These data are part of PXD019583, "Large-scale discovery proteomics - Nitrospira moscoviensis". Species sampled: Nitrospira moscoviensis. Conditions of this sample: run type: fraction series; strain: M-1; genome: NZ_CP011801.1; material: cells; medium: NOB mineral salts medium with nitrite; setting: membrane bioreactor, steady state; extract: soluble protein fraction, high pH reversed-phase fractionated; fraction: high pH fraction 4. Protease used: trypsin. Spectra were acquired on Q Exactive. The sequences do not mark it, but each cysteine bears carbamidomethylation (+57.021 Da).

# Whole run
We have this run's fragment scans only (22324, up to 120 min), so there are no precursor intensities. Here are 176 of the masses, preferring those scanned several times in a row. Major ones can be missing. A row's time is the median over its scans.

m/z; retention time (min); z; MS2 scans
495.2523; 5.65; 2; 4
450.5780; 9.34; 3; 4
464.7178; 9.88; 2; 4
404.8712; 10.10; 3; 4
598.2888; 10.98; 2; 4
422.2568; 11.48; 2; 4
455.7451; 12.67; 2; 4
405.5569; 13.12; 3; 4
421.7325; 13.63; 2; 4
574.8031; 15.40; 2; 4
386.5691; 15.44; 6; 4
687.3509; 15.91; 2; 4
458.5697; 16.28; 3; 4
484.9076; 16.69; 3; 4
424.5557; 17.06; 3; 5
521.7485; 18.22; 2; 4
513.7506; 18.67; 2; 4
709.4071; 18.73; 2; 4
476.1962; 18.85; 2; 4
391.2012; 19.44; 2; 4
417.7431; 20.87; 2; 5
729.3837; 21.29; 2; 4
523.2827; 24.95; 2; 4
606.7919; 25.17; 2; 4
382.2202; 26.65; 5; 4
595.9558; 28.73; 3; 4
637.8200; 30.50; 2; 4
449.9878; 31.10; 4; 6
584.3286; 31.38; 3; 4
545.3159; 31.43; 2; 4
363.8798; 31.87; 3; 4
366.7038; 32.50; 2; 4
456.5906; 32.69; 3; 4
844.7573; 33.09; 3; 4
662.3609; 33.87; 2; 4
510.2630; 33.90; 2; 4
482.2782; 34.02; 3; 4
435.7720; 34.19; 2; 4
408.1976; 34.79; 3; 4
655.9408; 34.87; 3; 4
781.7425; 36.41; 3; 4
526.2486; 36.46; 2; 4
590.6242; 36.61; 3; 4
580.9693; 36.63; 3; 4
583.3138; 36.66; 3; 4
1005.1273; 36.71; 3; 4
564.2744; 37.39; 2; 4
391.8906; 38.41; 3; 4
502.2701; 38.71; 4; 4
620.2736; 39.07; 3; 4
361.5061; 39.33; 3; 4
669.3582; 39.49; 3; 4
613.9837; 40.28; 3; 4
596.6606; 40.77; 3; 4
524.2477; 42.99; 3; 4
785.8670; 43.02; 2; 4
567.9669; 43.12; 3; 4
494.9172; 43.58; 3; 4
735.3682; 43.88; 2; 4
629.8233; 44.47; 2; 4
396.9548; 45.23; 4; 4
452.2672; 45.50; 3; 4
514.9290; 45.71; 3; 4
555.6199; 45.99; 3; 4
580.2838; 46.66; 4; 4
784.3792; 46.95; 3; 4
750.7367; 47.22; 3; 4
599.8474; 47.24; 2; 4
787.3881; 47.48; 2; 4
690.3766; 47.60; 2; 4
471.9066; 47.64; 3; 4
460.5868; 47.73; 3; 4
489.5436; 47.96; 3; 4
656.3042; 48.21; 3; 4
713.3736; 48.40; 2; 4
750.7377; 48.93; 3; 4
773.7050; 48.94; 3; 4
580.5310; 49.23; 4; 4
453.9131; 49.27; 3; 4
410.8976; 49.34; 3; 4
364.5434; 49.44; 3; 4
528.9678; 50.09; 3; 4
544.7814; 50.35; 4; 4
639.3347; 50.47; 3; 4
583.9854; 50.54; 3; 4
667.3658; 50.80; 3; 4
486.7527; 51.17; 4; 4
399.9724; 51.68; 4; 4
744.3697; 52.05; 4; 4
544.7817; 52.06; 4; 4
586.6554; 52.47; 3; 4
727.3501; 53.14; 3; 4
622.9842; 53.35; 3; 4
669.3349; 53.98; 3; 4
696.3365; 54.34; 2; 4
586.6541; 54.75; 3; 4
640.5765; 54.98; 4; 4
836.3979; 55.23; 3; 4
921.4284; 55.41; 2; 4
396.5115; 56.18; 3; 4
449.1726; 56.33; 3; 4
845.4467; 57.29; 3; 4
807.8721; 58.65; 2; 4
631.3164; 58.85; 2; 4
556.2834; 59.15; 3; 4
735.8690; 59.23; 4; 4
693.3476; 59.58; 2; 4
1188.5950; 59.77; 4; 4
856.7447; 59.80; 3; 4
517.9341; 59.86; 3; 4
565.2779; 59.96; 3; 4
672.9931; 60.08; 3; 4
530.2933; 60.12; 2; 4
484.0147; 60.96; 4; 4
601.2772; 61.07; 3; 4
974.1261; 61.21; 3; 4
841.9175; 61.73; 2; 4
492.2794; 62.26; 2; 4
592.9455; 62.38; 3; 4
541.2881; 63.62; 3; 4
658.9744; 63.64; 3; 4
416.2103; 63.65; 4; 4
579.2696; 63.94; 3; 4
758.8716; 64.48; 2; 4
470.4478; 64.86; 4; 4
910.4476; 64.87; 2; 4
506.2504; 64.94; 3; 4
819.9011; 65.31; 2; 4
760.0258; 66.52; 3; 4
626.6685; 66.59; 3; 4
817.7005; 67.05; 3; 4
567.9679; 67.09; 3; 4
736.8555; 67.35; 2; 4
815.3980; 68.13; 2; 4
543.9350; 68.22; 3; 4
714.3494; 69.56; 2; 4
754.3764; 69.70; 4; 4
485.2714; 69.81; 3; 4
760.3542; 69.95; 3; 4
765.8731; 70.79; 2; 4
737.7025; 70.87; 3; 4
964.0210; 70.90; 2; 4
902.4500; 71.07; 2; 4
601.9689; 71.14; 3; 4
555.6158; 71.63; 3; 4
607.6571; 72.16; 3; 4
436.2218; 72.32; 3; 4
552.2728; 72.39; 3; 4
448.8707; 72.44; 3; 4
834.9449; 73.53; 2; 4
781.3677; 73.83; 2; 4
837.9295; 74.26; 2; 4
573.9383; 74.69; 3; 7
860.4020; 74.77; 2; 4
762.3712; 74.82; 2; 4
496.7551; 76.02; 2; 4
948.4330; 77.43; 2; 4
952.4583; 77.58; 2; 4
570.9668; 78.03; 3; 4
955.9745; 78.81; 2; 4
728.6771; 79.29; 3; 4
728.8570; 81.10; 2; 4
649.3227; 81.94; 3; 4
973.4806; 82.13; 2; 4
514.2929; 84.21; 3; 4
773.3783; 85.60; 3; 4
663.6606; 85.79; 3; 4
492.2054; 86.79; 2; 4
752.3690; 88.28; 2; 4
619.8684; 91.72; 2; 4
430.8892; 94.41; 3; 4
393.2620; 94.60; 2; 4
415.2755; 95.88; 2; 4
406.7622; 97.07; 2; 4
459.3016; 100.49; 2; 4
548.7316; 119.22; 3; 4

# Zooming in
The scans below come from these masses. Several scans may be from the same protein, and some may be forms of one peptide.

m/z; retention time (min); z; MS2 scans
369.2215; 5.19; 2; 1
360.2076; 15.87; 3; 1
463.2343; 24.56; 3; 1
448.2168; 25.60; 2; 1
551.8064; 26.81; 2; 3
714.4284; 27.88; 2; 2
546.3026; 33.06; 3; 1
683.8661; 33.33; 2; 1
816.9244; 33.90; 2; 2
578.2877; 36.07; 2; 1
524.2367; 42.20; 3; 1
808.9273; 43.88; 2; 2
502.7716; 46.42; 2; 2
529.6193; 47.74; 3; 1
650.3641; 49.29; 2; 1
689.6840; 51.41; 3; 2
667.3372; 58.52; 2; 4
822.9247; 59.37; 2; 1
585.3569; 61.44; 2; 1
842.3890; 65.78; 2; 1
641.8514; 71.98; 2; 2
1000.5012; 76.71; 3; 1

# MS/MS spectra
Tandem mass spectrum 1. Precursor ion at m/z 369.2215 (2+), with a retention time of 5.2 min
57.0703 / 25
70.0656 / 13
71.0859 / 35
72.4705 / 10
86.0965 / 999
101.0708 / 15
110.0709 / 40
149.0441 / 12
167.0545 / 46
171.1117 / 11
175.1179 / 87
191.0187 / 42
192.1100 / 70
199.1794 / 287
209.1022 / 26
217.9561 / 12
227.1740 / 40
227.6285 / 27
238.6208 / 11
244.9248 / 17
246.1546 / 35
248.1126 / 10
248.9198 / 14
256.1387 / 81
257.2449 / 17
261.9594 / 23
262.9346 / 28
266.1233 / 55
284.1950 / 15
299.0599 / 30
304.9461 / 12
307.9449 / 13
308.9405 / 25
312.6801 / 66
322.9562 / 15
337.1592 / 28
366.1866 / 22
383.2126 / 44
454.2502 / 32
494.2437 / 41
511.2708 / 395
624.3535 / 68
Candidate peptides:
1) LLGAHAR (99%)
Protein: ATP citrate lyase, alpha subunit (aclA, A0A0K2G940)
Explained peaks:
86.0965	Imm-L/I
511.2708	y5
199.1794	a2
175.1179	y1
256.1387	y5^2
624.3535	y6
312.6801	y6^2
266.1233	internal GAH
383.2126	y3
494.2437	y5-NH3
227.1740	b2
110.0709	Imm-H
246.1546	y2
454.2502	y4
337.1592	internal GAHA
227.6285	y4^2
209.1022	internal AH
366.1866	y3-NH3
284.1950	b3
171.1117	internal LG

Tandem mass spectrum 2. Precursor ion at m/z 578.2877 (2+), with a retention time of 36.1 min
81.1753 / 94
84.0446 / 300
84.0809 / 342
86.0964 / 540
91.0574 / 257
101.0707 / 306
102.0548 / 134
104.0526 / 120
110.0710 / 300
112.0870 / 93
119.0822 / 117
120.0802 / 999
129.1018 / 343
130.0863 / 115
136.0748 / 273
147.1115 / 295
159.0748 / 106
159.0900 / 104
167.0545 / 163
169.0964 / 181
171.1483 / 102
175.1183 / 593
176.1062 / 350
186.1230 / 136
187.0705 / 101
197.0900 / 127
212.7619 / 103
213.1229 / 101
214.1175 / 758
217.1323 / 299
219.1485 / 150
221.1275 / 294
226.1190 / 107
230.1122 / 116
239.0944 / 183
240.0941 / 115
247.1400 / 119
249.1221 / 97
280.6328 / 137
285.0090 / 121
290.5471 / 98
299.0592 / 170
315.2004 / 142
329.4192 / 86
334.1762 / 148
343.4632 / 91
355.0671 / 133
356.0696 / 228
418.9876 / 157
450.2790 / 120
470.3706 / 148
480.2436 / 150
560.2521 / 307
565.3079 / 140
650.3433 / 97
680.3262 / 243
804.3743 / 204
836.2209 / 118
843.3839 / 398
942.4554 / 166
Candidate peptides:
1) VNVYDDFKR (99%)
Protein: DUF3047 domain-containing protein (NITMOv2_3649, A0A0K2GGH3)
Explained peaks:
120.0802	Imm-F
214.1175	b2
175.1183	y1
843.3839	y6
84.0809	Imm-K-NH3
136.0748	Imm-Y
680.3262	y5
942.4554	y7
565.3079	y4
186.1230	a2
197.0900	b2-NH3
450.2790	y3
112.0870	Imm-R-NH3

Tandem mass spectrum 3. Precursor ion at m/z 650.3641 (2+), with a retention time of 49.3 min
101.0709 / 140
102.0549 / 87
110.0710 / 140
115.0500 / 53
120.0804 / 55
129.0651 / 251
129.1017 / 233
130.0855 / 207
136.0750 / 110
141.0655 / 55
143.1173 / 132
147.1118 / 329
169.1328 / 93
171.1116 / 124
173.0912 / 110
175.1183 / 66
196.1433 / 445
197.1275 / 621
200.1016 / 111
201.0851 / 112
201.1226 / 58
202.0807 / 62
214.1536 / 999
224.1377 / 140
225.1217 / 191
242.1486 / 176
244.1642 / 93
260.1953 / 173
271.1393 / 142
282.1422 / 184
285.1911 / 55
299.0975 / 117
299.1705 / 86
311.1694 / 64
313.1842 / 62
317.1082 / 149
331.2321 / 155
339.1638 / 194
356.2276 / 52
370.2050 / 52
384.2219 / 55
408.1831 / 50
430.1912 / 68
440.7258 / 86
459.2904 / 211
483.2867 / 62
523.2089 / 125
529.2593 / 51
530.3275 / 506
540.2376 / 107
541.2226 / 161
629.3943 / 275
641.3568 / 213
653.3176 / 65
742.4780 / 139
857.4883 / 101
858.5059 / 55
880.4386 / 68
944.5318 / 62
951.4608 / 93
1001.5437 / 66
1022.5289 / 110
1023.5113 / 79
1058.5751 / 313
Candidate peptides:
1) QIGGSDLVAGAAIK (99%)
Protein: Uncharacterized protein (NITMOv2_3952, A0A0K2GI95)
Explained peaks:
214.1536	a2
530.3275	y6
147.1118	y1
1058.5751	y12
629.3943	y7
129.0651	internal AG
129.1017	y1-H2O
641.3568	parent-H2O^2
459.2904	y5
130.0855	y1-NH3
339.1638	b4-NH3
225.1217	b2-NH3
282.1422	b3-NH3
242.1486	b2
260.1953	y2
541.2226	b6-NH3
331.2321	y3
317.1082	internal GGSD
271.1393	internal AGAA
101.0709	a1
224.1377	b2-H2O
742.4780	y8
143.1173	internal IG-CO
171.1116	internal IG
200.1016	internal AGA
1022.5289	b12-H2O
540.2376	b6-H2O
299.1705	b3
1023.5113	b12-NH3
653.3176	b7-H2O
313.1842	internal GAAI
944.5318	y10
202.0807	internal GGS
115.0500	internal GG

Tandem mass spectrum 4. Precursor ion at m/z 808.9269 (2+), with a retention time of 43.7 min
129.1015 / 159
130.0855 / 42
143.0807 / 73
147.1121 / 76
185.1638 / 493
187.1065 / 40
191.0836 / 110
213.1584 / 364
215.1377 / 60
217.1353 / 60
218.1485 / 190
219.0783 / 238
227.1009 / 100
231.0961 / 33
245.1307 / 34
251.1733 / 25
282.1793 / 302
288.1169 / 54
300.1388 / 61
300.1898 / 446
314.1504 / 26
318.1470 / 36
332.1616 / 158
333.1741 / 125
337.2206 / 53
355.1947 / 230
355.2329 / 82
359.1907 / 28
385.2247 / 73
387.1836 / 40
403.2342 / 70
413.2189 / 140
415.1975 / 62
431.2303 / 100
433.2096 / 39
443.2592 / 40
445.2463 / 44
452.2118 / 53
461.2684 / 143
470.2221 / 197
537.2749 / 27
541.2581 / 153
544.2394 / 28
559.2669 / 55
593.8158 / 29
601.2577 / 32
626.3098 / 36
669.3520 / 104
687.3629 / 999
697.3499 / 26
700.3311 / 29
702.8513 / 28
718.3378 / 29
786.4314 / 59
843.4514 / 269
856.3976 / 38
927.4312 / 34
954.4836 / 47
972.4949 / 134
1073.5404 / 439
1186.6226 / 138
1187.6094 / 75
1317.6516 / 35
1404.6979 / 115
Candidate peptides:
1) LVSMITEGVPEKDAK (99%)
Protein: ATP citrate lyase, alpha subunit (aclA, A0A0K2G940)
Explained peaks:
687.3629	y6
185.1638	a2
300.1898	b3
1073.5404	y10
213.1584	b2
282.1793	b3-H2O
843.4514	y8
219.0783	internal SM
355.1947	internal PEK
470.2221	internal PEKD
218.1485	y2
129.1015	y1-H2O
332.1616	internal SMI
541.2581	internal PEKDA
461.2684	y4
413.2189	b4-H2O
1186.6226	y11
972.4949	y9
333.1741	y3
1404.6979	y13
191.0836	internal SM-CO
669.3520	y6-H2O
227.1009	internal PE
431.2303	b4
147.1121	y1
403.2342	a4
217.1353	internal MI-CO
215.1377	internal IT
786.4314	y7
288.1169	internal TEG
954.4836	y9-H2O
130.0855	y1-NH3
387.1836	internal TEGV
443.2592	y4-H2O
187.1065	internal VS
433.2096	internal SMIT
318.1470	internal VSM
1317.6516	y12
245.1307	internal MI
231.0961	internal TE
593.8158	y11^2
702.8513	y13^2
537.2749	y10^2
314.1504	internal SMI-H2O

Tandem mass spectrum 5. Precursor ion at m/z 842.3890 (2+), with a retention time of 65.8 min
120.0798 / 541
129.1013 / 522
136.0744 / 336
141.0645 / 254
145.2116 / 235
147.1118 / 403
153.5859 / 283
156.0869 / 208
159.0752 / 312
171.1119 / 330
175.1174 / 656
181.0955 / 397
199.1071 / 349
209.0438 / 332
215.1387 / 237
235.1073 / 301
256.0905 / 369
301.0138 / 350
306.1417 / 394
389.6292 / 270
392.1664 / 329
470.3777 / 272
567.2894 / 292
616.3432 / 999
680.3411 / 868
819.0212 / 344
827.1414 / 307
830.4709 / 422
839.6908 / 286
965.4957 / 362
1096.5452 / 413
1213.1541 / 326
Candidate peptides:
1) GTDDPTMATLPFM(+15.99)AAK picked at isotope +1 (85%)
2) other (15%)
Protein: Uncharacterized protein (NITMOv2_3952, A0A0K2GI95)
Explained peaks:
616.3432	y6-CH4SO
680.3411	y6
120.0798	Imm-F
129.1013	y1-H2O
830.4709	y8-CH4SO
1096.5452	y10
147.1118	y1
256.0905	b3-H2O
159.0752	b2
141.0645	b2-H2O

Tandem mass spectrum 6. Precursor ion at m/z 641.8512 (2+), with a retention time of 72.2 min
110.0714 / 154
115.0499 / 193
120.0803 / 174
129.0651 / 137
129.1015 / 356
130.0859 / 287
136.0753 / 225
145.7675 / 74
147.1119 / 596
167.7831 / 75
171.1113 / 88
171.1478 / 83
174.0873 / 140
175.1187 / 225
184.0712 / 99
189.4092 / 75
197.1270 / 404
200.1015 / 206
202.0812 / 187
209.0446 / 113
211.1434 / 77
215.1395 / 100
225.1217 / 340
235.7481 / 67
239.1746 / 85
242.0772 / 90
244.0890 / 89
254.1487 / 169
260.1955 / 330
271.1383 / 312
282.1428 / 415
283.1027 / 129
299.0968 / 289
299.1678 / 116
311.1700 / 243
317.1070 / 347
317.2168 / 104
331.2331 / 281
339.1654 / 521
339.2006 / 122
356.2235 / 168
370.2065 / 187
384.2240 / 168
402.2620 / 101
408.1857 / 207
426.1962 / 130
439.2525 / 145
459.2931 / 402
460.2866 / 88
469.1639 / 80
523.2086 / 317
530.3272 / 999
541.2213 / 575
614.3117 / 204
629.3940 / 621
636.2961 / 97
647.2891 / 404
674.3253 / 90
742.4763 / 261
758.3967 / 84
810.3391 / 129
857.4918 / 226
Against scan 3, the neutral mass is about 17.03 Da lighter. Shared peaks include that scan's y1, y2, y3, y5, y6, y7 and y8. Moved by the same mass: scan 3's b2 to 225.1217, b3 to 282.1428.
Candidate peptides:
1) (-17.03)-QIGGSDLVAGAAIK (99%)
Protein: Uncharacterized protein (NITMOv2_3952, A0A0K2GI95)
Explained peaks:
530.3272	y6
629.3940	y7
147.1119	y1
541.2213	b6
339.1654	b4
282.1428	b3
197.1270	a2
459.2931	y5
129.1015	y1-H2O
317.1070	internal GGSD
225.1217	b2
260.1955	y2
523.2086	b6-H2O
271.1383	internal AGAA
130.0859	y1-NH3
331.2331	y3
742.4763	y8
311.1700	a4
408.1857	b5-H2O
200.1015	internal AGA
115.0499	internal GG
202.0812	internal GGS
254.1487	a3
129.0651	internal AG
426.1962	b5
299.1678	internal VAGA
184.0712	internal GGS-H2O
636.2961	b7-H2O
171.1113	internal IG

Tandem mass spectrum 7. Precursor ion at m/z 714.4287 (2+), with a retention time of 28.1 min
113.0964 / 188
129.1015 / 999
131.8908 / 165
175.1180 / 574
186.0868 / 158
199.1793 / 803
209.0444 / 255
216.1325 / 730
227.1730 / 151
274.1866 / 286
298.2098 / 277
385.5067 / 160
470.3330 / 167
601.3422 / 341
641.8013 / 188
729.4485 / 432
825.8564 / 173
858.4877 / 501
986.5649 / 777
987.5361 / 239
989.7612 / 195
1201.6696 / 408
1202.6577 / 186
Candidate peptides:
1) LISKQEAEIIKR (90%)
Protein: ATP citrate lyase, alpha subunit (aclA, A0A0K2G940)
Explained peaks:
199.1793	a2
986.5649	y8
216.1325	internal SK
175.1180	y1
858.4877	y7
729.4485	y6
1201.6696	y10
601.3422	y10^2
227.1730	b2

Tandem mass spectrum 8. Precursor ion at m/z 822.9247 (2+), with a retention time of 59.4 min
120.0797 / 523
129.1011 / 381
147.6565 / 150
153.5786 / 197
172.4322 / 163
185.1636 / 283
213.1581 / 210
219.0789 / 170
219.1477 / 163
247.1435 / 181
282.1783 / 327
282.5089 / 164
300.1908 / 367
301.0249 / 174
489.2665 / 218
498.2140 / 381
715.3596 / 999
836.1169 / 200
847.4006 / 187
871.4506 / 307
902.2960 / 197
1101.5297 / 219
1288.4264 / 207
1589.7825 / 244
Candidate peptides:
1) LVSMITEGVPEK(+27.99)DAK (35%)
2) other (65%)
Protein: ATP citrate lyase, alpha subunit (aclA, A0A0K2G940), if the peptide is right
Explained peaks:
715.3596	y6
129.1011	y1-H2O
498.2140	internal PEK(+27.99)D
300.1908	b3
282.1783	b3-H2O
871.4506	y8
185.1636	a2
1101.5297	y10
489.2665	y4
213.1581	b2
219.0789	internal SM

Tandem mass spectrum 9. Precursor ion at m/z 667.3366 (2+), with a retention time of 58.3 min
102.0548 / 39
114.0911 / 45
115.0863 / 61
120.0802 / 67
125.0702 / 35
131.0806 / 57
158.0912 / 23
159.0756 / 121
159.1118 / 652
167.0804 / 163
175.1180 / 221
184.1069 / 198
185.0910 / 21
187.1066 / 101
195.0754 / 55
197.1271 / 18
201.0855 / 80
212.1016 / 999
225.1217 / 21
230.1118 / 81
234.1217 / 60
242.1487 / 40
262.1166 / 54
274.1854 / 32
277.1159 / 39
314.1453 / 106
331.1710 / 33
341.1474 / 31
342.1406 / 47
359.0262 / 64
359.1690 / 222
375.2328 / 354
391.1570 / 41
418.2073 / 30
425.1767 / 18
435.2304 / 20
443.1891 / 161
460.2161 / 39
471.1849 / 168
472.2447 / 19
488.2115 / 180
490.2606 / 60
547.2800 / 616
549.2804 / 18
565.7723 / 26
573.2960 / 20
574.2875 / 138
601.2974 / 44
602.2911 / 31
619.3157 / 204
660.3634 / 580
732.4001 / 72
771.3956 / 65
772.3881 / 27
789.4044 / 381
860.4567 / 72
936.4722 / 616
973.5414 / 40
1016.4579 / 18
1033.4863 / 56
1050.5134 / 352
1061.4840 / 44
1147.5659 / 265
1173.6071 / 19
Candidate peptides:
1) SVPNFEIGDTVR (99%)
Protein: Large ribosomal subunit protein bL19 (rplS, A0A0K2GG95)
Explained peaks:
212.1016	internal PN
159.1118	a2
547.2800	y5
936.4722	y8
660.3634	y6
789.4044	y7
375.2328	y3
1050.5134	y9
1147.5659	y10
359.1690	internal PNF
175.1180	y1
184.1069	internal PN-CO
488.2115	internal PNFE
574.2875	y10^2
187.1066	b2
120.0802	Imm-F
771.3956	y7-H2O
234.1217	internal NF-CO
490.2606	y4
1033.4863	y9-NH3
262.1166	internal NF
601.2974	internal PNFEI
391.1570	internal NFE
277.1159	internal FE
102.0548	Imm-E
274.1854	y2
565.7723	y10-NH3^2
158.0912	y1-NH3
472.2447	y4-H2O
197.1271	internal VP

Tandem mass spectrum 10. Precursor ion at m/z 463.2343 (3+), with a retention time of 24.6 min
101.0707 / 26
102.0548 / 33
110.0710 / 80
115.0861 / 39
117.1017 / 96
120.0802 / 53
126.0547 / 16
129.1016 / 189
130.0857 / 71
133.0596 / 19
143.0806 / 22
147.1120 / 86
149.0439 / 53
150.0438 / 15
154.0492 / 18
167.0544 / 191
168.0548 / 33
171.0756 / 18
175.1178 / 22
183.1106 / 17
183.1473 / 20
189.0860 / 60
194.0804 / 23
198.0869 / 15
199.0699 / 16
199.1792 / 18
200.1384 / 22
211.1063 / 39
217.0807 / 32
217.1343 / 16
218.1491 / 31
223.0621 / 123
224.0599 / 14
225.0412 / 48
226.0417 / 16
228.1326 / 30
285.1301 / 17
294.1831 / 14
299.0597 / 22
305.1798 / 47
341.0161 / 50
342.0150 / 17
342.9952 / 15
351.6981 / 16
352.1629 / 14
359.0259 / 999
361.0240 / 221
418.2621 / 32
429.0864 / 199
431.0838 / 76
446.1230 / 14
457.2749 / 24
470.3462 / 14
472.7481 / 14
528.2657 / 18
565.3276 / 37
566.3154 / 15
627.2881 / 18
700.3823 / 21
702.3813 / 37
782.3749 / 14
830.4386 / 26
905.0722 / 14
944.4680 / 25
Candidate peptides:
1) VQSENGAHFLSAK (99%)
Protein: DUF3047 domain-containing protein (NITMOv2_3649, A0A0K2GGH3)
Explained peaks:
129.1016	y1-H2O
147.1120	y1
110.0710	Imm-H
130.0857	y1-NH3
120.0802	Imm-F
305.1798	y3
211.1063	b2-NH3
702.3813	y6
565.3276	y5
102.0548	Imm-E
418.2621	y4
218.1491	y2
228.1326	b2
101.0707	Imm-Q
830.4386	y8
200.1384	a2
528.2657	y10-H2O^2
351.6981	y6^2
472.7481	y9^2

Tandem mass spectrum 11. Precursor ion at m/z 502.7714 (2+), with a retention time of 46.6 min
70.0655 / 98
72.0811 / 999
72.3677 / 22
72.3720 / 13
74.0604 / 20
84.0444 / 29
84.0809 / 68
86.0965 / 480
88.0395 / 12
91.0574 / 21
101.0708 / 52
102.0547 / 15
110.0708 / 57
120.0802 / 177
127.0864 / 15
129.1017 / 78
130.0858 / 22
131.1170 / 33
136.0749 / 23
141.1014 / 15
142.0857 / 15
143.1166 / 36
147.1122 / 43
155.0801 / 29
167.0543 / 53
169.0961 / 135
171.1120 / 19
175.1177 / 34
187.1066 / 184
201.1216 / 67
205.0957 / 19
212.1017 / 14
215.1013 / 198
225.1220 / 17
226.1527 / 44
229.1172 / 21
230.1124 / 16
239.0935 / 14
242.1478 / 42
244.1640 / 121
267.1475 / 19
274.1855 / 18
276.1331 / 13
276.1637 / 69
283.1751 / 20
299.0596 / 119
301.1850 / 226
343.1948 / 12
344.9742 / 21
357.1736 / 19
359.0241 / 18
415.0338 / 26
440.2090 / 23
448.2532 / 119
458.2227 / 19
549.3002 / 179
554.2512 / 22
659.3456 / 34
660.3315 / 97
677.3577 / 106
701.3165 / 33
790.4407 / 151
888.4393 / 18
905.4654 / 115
Candidate peptides:
1) VDLQTFGPK (99%)
Protein: Peptidyl-prolyl cis-trans isomerase (fkpA, A0A0K2GB55)
Explained peaks:
72.0811	Imm-V
86.0965	Imm-L/I
301.1850	y3
215.1013	b2
187.1066	a2
549.3002	y5
120.0802	Imm-F
790.4407	y7
244.1640	y2
448.2532	y4
905.4654	y8
677.3577	y6
70.0655	Imm-P
660.3315	y6-NH3
129.1017	y1-H2O
84.0809	Imm-K-NH3
201.1216	internal DL-CO
101.0708	Imm-Q
226.1527	y2-H2O
147.1122	y1
242.1478	internal LQ
659.3456	y6-H2O
155.0801	internal GP
84.0444	Imm-Q-NH3
130.0858	y1-NH3
229.1172	internal DL
74.0604	Imm-T
283.1751	y3-H2O
357.1736	internal DLQ
205.0957	internal FG
458.2227	internal DLQT
888.4393	y8-NH3
230.1124	internal QT
127.0864	internal GP-CO
212.1017	internal QT-H2O
343.1948	internal LQT
88.0395	Imm-D

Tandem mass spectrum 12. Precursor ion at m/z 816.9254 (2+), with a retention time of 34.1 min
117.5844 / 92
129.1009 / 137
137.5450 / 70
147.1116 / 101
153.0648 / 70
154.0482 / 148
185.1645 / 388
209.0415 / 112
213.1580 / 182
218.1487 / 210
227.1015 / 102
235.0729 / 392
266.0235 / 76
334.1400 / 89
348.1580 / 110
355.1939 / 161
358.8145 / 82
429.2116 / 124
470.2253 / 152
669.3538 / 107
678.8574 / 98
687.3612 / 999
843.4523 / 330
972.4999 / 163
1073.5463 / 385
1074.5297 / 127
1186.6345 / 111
Against scan 4, this peptide measures about 16.00 Da heavier. Shared peaks include that scan's b2, y1, y2, y6, y8, y9, y10 and y11.
Candidate peptides:
1) LVSM(+15.99)ITEGVPEKDAK (99%)
Protein: ATP citrate lyase, alpha subunit (aclA, A0A0K2G940)
Explained peaks:
687.3612	y6
235.0729	internal SM(+15.99)
185.1645	a2
1073.5463	y10
843.4523	y8
218.1487	y2
213.1580	b2
972.4999	y9
355.1939	internal PEK
470.2253	internal PEKD
129.1009	y1-H2O
429.2116	b4-H2O
1186.6345	y11
348.1580	internal SM(+15.99)I
669.3538	y6-H2O
227.1015	internal PE
147.1116	y1
334.1400	internal VSM(+15.99)

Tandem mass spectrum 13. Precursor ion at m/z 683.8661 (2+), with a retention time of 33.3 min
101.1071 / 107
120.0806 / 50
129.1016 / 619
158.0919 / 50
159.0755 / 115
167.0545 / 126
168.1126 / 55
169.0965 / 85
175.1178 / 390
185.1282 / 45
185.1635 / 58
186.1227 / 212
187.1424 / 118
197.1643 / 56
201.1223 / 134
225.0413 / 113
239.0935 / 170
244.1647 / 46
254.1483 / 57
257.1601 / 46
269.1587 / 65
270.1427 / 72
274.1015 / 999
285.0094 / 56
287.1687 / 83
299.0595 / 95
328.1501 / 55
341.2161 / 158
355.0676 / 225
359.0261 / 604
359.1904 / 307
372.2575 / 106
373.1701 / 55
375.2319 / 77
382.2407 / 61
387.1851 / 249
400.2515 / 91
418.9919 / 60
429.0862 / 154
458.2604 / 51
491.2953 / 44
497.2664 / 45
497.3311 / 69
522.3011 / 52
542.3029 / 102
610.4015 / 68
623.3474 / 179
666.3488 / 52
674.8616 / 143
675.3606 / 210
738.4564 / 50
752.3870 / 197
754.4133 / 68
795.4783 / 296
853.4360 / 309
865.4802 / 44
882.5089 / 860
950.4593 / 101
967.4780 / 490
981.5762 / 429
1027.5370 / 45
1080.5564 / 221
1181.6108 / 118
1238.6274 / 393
Candidate peptides:
1) KGTLNTETFTVR (99%)
Protein: Large ribosomal subunit protein bL19 (rplS, A0A0K2GG95)
Explained peaks:
967.4780	y8
1238.6274	y11
175.1178	y1
853.4360	y7
1080.5564	y9
186.1227	b2
675.3606	parent-NH3^2
752.3870	y6
623.3474	y5
674.8616	parent-H2O^2
1181.6108	y10
101.1071	a1
372.2575	a4
950.4593	y8-NH3
400.2515	b4
169.0965	b2-NH3
287.1687	b3
375.2319	y3
270.1427	b3-NH3
269.1587	b3-H2O
382.2407	b4-H2O
168.1126	b2-H2O
522.3011	y4
158.0919	y1-NH3
120.0806	Imm-F
257.1601	y2-NH3
497.2664	b5-NH3
Likely interfering peptide: TGDIVSGQIRPPK, 2+, precursor 684.38. Ions: b2 159.0755, y2 244.1647, b3 274.1015, y3 341.2161, b4 387.1851, y5 610.4015, y6 738.4564, y7 795.4783, y8 882.5089, y9 981.5762

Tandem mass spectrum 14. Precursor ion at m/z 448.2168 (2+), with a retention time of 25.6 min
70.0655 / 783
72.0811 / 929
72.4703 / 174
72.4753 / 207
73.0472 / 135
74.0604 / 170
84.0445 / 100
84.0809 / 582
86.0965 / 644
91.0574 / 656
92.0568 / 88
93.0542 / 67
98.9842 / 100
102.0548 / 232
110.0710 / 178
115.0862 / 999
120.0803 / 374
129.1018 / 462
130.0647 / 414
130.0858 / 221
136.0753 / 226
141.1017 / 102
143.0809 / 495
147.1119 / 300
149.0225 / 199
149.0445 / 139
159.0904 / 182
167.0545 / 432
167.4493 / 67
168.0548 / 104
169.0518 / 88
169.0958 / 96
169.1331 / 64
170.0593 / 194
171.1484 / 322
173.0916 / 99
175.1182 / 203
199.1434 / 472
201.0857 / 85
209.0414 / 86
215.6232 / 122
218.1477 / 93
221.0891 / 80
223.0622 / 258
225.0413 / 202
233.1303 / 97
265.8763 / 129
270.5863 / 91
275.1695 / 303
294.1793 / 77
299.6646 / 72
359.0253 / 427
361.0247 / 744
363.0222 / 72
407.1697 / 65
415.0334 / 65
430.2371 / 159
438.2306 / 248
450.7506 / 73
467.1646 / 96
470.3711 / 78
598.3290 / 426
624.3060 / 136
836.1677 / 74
Candidate peptides:
1) AAEWYGAK (99%)
Protein: ATP citrate lyase, alpha subunit (aclA, A0A0K2G940)
Explained peaks:
115.0862	a2
84.0809	Imm-K-NH3
143.0809	b2
129.1018	y1-H2O
275.1695	y3
147.1119	y1
438.2306	y4
102.0548	Imm-E
136.0753	Imm-Y
130.0858	y1-NH3
159.0904	Imm-W
624.3060	y5
84.0445	Imm-E-H2O
218.1477	y2
407.1697	internal WYG

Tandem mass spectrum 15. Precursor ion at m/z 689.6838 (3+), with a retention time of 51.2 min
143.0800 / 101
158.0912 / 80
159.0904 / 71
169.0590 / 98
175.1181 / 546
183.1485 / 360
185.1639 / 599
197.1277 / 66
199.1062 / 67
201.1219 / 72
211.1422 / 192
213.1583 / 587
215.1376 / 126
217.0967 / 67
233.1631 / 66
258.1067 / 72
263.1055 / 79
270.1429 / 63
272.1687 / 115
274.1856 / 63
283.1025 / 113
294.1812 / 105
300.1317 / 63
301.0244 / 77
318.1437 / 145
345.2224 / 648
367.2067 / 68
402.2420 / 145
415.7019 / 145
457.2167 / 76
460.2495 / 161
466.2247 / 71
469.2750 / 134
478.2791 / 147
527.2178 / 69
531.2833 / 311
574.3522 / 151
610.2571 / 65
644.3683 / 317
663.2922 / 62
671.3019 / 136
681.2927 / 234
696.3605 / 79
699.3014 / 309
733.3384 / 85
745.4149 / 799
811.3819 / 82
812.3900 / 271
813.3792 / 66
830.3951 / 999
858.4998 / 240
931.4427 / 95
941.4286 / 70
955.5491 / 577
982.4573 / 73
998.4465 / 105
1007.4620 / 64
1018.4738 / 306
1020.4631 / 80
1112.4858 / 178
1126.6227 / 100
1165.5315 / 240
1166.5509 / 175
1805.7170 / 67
Candidate peptides:
1) NTHSSTAIEGNPLTLEQVR (99%)
Protein: Fido domain-containing protein (NITMOv2_4368, A0A0K2GIP9)
Explained peaks:
745.4149	y6
955.5491	y8
175.1181	y1
644.3683	y5
531.2833	y4
699.3014	b7
812.3900	b8
858.4998	y7
681.2927	b7-H2O
1112.4858	b11
478.2791	y8^2
402.2420	y3
671.3019	a7
469.2750	y8-H2O^2
998.4465	b10
1126.6227	y10
158.0912	y1-NH3
941.4286	b9
527.2178	b5
610.2571	b6-H2O
274.1856	y2

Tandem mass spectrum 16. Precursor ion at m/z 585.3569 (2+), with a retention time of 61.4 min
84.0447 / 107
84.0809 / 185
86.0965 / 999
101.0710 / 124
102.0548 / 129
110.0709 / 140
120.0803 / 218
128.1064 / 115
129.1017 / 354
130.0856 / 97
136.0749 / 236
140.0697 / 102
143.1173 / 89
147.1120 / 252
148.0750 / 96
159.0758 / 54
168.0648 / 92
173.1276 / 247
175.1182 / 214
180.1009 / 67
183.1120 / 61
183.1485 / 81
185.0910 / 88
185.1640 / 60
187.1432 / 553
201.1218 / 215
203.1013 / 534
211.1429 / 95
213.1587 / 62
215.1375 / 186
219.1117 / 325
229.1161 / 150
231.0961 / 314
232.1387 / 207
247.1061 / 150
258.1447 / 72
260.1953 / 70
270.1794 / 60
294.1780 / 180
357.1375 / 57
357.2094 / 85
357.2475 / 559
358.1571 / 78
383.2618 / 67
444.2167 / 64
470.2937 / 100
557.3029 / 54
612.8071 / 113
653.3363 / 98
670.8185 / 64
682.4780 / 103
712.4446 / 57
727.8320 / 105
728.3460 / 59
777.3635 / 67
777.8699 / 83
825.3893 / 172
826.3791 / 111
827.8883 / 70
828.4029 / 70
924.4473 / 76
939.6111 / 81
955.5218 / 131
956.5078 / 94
Candidate peptides:
1) TESGIVIIPLK (99%)
Protein: Peptidyl-prolyl cis-trans isomerase (fkpA, A0A0K2GB55)
Explained peaks:
86.0965	Imm-L/I
357.2475	y3
203.1013	a2
129.1017	y1-H2O
231.0961	b2
147.1120	y1
84.0809	Imm-K-NH3
102.0548	Imm-E
84.0447	Imm-E-H2O
682.4780	y6
130.0856	y1-NH3
357.2094	internal SGIV
939.6111	y9
258.1447	internal SGI
260.1953	y2
383.2618	internal GIVI
270.1794	internal GIV
357.1375	b4-H2O

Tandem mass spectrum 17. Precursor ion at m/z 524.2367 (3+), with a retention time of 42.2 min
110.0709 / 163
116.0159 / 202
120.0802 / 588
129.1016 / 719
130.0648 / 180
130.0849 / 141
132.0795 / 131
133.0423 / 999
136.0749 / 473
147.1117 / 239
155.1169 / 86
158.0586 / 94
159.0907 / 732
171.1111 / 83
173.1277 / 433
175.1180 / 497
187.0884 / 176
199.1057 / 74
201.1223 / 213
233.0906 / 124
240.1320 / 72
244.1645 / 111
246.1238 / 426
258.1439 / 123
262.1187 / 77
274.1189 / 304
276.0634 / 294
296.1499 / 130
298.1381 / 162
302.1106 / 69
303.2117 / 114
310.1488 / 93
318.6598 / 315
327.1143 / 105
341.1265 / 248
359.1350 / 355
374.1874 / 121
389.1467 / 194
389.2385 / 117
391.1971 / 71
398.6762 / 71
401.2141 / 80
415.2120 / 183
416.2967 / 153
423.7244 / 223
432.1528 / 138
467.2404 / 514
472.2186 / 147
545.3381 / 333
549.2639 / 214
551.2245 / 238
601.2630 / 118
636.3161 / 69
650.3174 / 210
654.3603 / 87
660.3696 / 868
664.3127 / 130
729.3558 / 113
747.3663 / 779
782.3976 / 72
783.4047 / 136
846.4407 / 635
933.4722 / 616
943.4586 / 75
Candidate peptides:
1) FKDCLCPTCLEK (99%)
Protein: Cysteine-rich CWC (NITMOv2_1833, A0A0K2GBD0)
Explained peaks:
133.0423	Imm-C(cam)
747.3663	y6
129.1016	y1-H2O
120.0802	Imm-F
147.1117	y1
551.2245	b4
549.2639	y4
650.3174	y5
130.0849	y1-NH3
664.3127	b5
258.1439	y2-H2O
374.1874	y6^2
389.2385	y3
729.3558	y6-H2O
391.1971	b3
636.3161	a5
Likely interfering peptide: LSWDEIKR, 2+, precursor 523.78. Ions: y1 175.1180, b2 201.1223, y2 303.2117, y3 416.2967, y4 545.3381, y5 660.3696, y6 846.4407, y7 933.4722

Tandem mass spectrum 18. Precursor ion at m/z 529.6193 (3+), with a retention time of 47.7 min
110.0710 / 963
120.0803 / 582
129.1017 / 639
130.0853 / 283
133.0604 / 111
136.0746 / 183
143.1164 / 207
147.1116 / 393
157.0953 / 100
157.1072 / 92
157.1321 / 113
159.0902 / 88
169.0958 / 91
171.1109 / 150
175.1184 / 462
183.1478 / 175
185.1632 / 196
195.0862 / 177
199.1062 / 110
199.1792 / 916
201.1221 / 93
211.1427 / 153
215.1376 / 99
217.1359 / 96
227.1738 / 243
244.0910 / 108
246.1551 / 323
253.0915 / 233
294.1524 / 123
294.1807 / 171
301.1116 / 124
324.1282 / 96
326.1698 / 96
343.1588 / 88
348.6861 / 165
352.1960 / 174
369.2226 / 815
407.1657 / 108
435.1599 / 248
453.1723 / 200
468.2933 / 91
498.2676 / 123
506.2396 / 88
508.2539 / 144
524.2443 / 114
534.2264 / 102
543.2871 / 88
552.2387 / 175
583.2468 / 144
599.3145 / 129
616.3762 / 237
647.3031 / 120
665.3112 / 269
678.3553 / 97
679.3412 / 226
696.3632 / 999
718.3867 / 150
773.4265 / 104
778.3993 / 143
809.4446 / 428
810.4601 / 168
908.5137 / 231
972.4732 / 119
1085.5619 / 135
Candidate peptides:
1) LLEEGHVLPTEPPR (99%)
Protein: Fido domain-containing protein (NITMOv2_4368, A0A0K2GIP9)
Explained peaks:
696.3632	y6
110.0710	Imm-H
199.1792	a2
369.2226	y3
175.1184	y1
809.4446	y7
227.1738	b2
908.5137	y8
679.3412	b6
453.1723	internal EEGH
195.0862	internal GH
183.1478	internal LP-CO
352.1960	y3-NH3
348.6861	y6^2
211.1427	internal LP
171.1109	internal PT-CO
778.3993	b7
1085.5619	y10-NH3
599.3145	y5
498.2676	y4
294.1524	internal GHV
199.1062	internal PT
678.3553	y6-H2O
324.1282	internal EGH
157.1072	y1-H2O
543.2871	y10-NH3^2

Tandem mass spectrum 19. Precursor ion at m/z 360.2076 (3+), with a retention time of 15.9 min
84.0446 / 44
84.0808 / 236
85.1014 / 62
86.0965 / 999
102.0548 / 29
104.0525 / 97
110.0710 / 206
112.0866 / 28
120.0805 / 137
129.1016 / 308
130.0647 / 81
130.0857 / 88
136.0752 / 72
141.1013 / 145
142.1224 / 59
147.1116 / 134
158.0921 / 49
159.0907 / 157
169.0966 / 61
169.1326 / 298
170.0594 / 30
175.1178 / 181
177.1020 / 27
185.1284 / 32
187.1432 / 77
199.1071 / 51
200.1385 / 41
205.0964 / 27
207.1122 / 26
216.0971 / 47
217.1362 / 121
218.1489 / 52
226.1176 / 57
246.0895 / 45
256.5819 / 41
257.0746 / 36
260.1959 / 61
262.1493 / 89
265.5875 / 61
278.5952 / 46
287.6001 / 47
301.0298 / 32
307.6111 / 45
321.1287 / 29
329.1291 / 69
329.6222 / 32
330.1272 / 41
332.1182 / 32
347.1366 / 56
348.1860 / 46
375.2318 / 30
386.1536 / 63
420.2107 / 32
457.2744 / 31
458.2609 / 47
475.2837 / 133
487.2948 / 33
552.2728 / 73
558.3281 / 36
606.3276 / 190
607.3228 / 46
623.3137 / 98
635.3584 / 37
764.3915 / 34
Candidate peptides:
1) EPVEPAVLPK (50%)
2) other (50%)
Protein: ATP citrate lyase, alpha subunit (aclA, A0A0K2G940), if the peptide is right
Explained peaks:
86.0965	Imm-L/I
129.1016	y1-H2O
84.0808	Imm-K-NH3
147.1116	y1
475.2837	y9^2
623.3137	b6
130.0857	y1-NH3
552.2728	b5
199.1071	a2
84.0446	Imm-E-H2O
102.0548	a1

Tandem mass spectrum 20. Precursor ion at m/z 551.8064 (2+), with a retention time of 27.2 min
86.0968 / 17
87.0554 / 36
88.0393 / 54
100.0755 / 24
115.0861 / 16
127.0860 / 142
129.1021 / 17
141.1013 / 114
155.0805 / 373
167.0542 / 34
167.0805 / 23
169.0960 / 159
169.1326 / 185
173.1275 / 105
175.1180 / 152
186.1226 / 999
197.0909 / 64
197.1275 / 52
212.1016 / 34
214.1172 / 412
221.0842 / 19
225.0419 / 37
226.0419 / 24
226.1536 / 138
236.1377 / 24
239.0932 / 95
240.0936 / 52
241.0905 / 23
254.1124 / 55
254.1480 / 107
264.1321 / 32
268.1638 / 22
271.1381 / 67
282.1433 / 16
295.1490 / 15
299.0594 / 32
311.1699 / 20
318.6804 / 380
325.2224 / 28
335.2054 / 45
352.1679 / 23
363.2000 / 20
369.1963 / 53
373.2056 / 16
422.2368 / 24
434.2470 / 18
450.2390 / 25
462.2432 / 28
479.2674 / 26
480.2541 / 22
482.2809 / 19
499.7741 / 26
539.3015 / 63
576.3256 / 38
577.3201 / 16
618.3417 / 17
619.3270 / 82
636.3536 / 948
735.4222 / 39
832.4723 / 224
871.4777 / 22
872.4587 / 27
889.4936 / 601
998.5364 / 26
Candidate peptides:
1) NVGPVPGIGHR (99%)
Protein: ATP citrate lyase, alpha subunit (aclA, A0A0K2G940)
Explained peaks:
186.1226	a2
636.3536	y6
889.4936	y9
214.1172	b2
318.6804	y6^2
155.0805	internal GP
832.4723	y8
169.1326	internal PV-CO
175.1180	y1
127.0860	internal GP-CO
254.1480	internal VGP
619.3270	y6-NH3
271.1381	b3
197.0909	b2-NH3
539.3015	y5
254.1124	b3-NH3
369.1963	y3
197.1275	internal PV
735.4222	y7
87.0554	a1
462.2432	internal PGIGH
352.1679	y3-NH3
268.1638	internal PGI
482.2809	y4
86.0968	Imm-L/I
295.1490	y2-NH3

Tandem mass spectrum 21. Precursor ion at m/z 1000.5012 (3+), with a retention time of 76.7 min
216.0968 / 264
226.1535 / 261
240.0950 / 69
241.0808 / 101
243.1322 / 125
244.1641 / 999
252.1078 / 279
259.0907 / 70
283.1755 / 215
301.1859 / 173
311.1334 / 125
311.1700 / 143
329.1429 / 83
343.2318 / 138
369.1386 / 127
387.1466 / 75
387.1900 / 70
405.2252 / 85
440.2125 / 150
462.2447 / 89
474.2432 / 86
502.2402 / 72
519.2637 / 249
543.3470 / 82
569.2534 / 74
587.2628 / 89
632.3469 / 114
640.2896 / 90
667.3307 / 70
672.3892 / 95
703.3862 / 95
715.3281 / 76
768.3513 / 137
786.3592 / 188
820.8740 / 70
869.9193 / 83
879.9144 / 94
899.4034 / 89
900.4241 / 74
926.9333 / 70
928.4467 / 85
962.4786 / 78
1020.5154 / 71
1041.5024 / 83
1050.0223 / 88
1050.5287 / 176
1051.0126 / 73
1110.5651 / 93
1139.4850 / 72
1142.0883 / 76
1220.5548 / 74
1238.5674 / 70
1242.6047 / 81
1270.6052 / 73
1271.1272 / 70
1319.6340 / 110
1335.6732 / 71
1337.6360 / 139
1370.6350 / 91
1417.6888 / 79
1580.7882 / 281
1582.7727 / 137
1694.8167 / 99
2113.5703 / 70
Candidate peptides: not identified
A peptide near this m/z would explain some peaks: AGSLEEQAIGPIHNPIEMAETHETVVPK, 3+, precursor 999.83. Ions: b3 216.0968, y2 244.1641, y3 343.2318, y5 543.3470, b6 587.2628, y6 672.3892, b7 715.3281, b8 786.3592

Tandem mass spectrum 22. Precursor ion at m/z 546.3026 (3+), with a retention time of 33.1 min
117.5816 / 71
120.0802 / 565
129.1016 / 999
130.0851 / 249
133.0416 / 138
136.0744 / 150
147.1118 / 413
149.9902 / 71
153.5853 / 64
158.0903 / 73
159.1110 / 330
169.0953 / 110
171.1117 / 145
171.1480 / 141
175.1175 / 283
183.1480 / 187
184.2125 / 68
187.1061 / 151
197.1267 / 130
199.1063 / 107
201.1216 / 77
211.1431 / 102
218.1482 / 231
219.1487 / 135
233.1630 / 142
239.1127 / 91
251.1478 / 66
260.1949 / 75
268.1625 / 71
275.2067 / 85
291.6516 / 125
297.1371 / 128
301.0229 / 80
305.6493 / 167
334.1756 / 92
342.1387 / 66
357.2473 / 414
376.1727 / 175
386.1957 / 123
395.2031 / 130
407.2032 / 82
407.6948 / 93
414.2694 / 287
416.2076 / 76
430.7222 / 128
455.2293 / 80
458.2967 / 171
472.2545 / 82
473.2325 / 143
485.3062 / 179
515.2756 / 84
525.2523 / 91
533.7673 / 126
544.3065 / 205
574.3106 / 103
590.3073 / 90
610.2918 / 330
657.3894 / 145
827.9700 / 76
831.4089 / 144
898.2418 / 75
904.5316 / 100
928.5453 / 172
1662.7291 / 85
Candidate peptides:
1) KGTADHVSGVNLTPLK (99%)
Protein: Uncharacterized protein (NITMOv2_3952, A0A0K2GI95)
Explained peaks:
129.1016	y1-H2O
357.2473	y3
147.1118	y1
610.2918	b6
130.0851	y1-NH3
928.5453	y9
458.2967	y4
305.6493	b6^2
473.2325	b5
297.1371	b6-NH3^2
533.7673	b11^2
169.0953	b2-NH3
525.2523	b11-NH3^2
590.3073	b12^2
455.2293	b5-H2O
260.1949	y2

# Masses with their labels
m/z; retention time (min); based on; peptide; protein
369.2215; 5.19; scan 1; LLGAHAR; aclA
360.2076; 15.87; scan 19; EPVEPAVLPK (uncertain); aclA, if the peptide is right
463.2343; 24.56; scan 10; VQSENGAHFLSAK; DUF3047 domain-containing protein (A0A0K2GGH3)
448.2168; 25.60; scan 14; AAEWYGAK; aclA
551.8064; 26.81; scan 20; NVGPVPGIGHR; aclA
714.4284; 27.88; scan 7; LISKQEAEIIKR; aclA
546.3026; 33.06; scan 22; KGTADHVSGVNLTPLK; Uncharacterized protein (A0A0K2GI95)
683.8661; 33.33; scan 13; KGTLNTETFTVR; rplS
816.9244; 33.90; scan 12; LVSM(+15.99)ITEGVPEKDAK; aclA
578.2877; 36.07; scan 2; VNVYDDFKR; DUF3047 domain-containing protein (A0A0K2GGH3)
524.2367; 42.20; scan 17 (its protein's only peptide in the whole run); FKDCLCPTCLEK; Cysteine-rich CWC (A0A0K2GBD0) (rests on one peptide)
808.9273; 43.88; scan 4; LVSMITEGVPEKDAK; aclA
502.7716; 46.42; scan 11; VDLQTFGPK; fkpA
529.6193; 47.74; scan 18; LLEEGHVLPTEPPR; Fido domain-containing protein (A0A0K2GIP9)
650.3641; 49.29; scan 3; QIGGSDLVAGAAIK; Uncharacterized protein (A0A0K2GI95)
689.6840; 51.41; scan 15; NTHSSTAIEGNPLTLEQVR; Fido domain-containing protein (A0A0K2GIP9)
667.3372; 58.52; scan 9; SVPNFEIGDTVR; rplS
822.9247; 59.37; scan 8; LVSMITEGVPEK(+27.99)DAK (only a guess); aclA, if the peptide is right
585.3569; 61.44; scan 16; TESGIVIIPLK; fkpA
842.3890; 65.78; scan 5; GTDDPTMATLPFM(+15.99)AAK picked at isotope +1; Uncharacterized protein (A0A0K2GI95)
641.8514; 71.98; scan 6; (-17.03)-QIGGSDLVAGAAIK; Uncharacterized protein (A0A0K2GI95)
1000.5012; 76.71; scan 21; not assigned; -

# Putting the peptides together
- Scans 1, 4, 7, 12, 14 and 20: 5 peptides of ATP citrate lyase, alpha subunit (aclA, A0A0K2G940). These scans cover residues 106-127, 240-247, 396-407 and 481-491 of its 606 residues. Scans 8 and 19 may belong here too.
- Scans 2 and 10: 2 peptides of DUF3047 domain-containing protein (NITMOv2_3649, A0A0K2GGH3). These scans cover residues 67-79 and 175-183 of its 217 residues.
- Scans 3, 5, 6 and 22: 3 peptides of Uncharacterized protein (NITMOv2_3952, A0A0K2GI95). These scans cover residues 11-26, 49-64 and 88-101 of its 119 residues.
- Scans 9 and 13: 2 peptides of Large ribosomal subunit protein bL19 (rplS, A0A0K2GG95). These scans cover residues 15-26 and 50-61 of its 134 residues.
- Scans 11 and 16: 2 peptides of Peptidyl-prolyl cis-trans isomerase (fkpA, A0A0K2GB55). These scans cover residues 73-81 and 117-127 of its 226 residues.
- Scans 15 and 18: 2 peptides of Fido domain-containing protein (NITMOv2_4368, A0A0K2GIP9). These scans cover residues 48-80 of its 334 residues.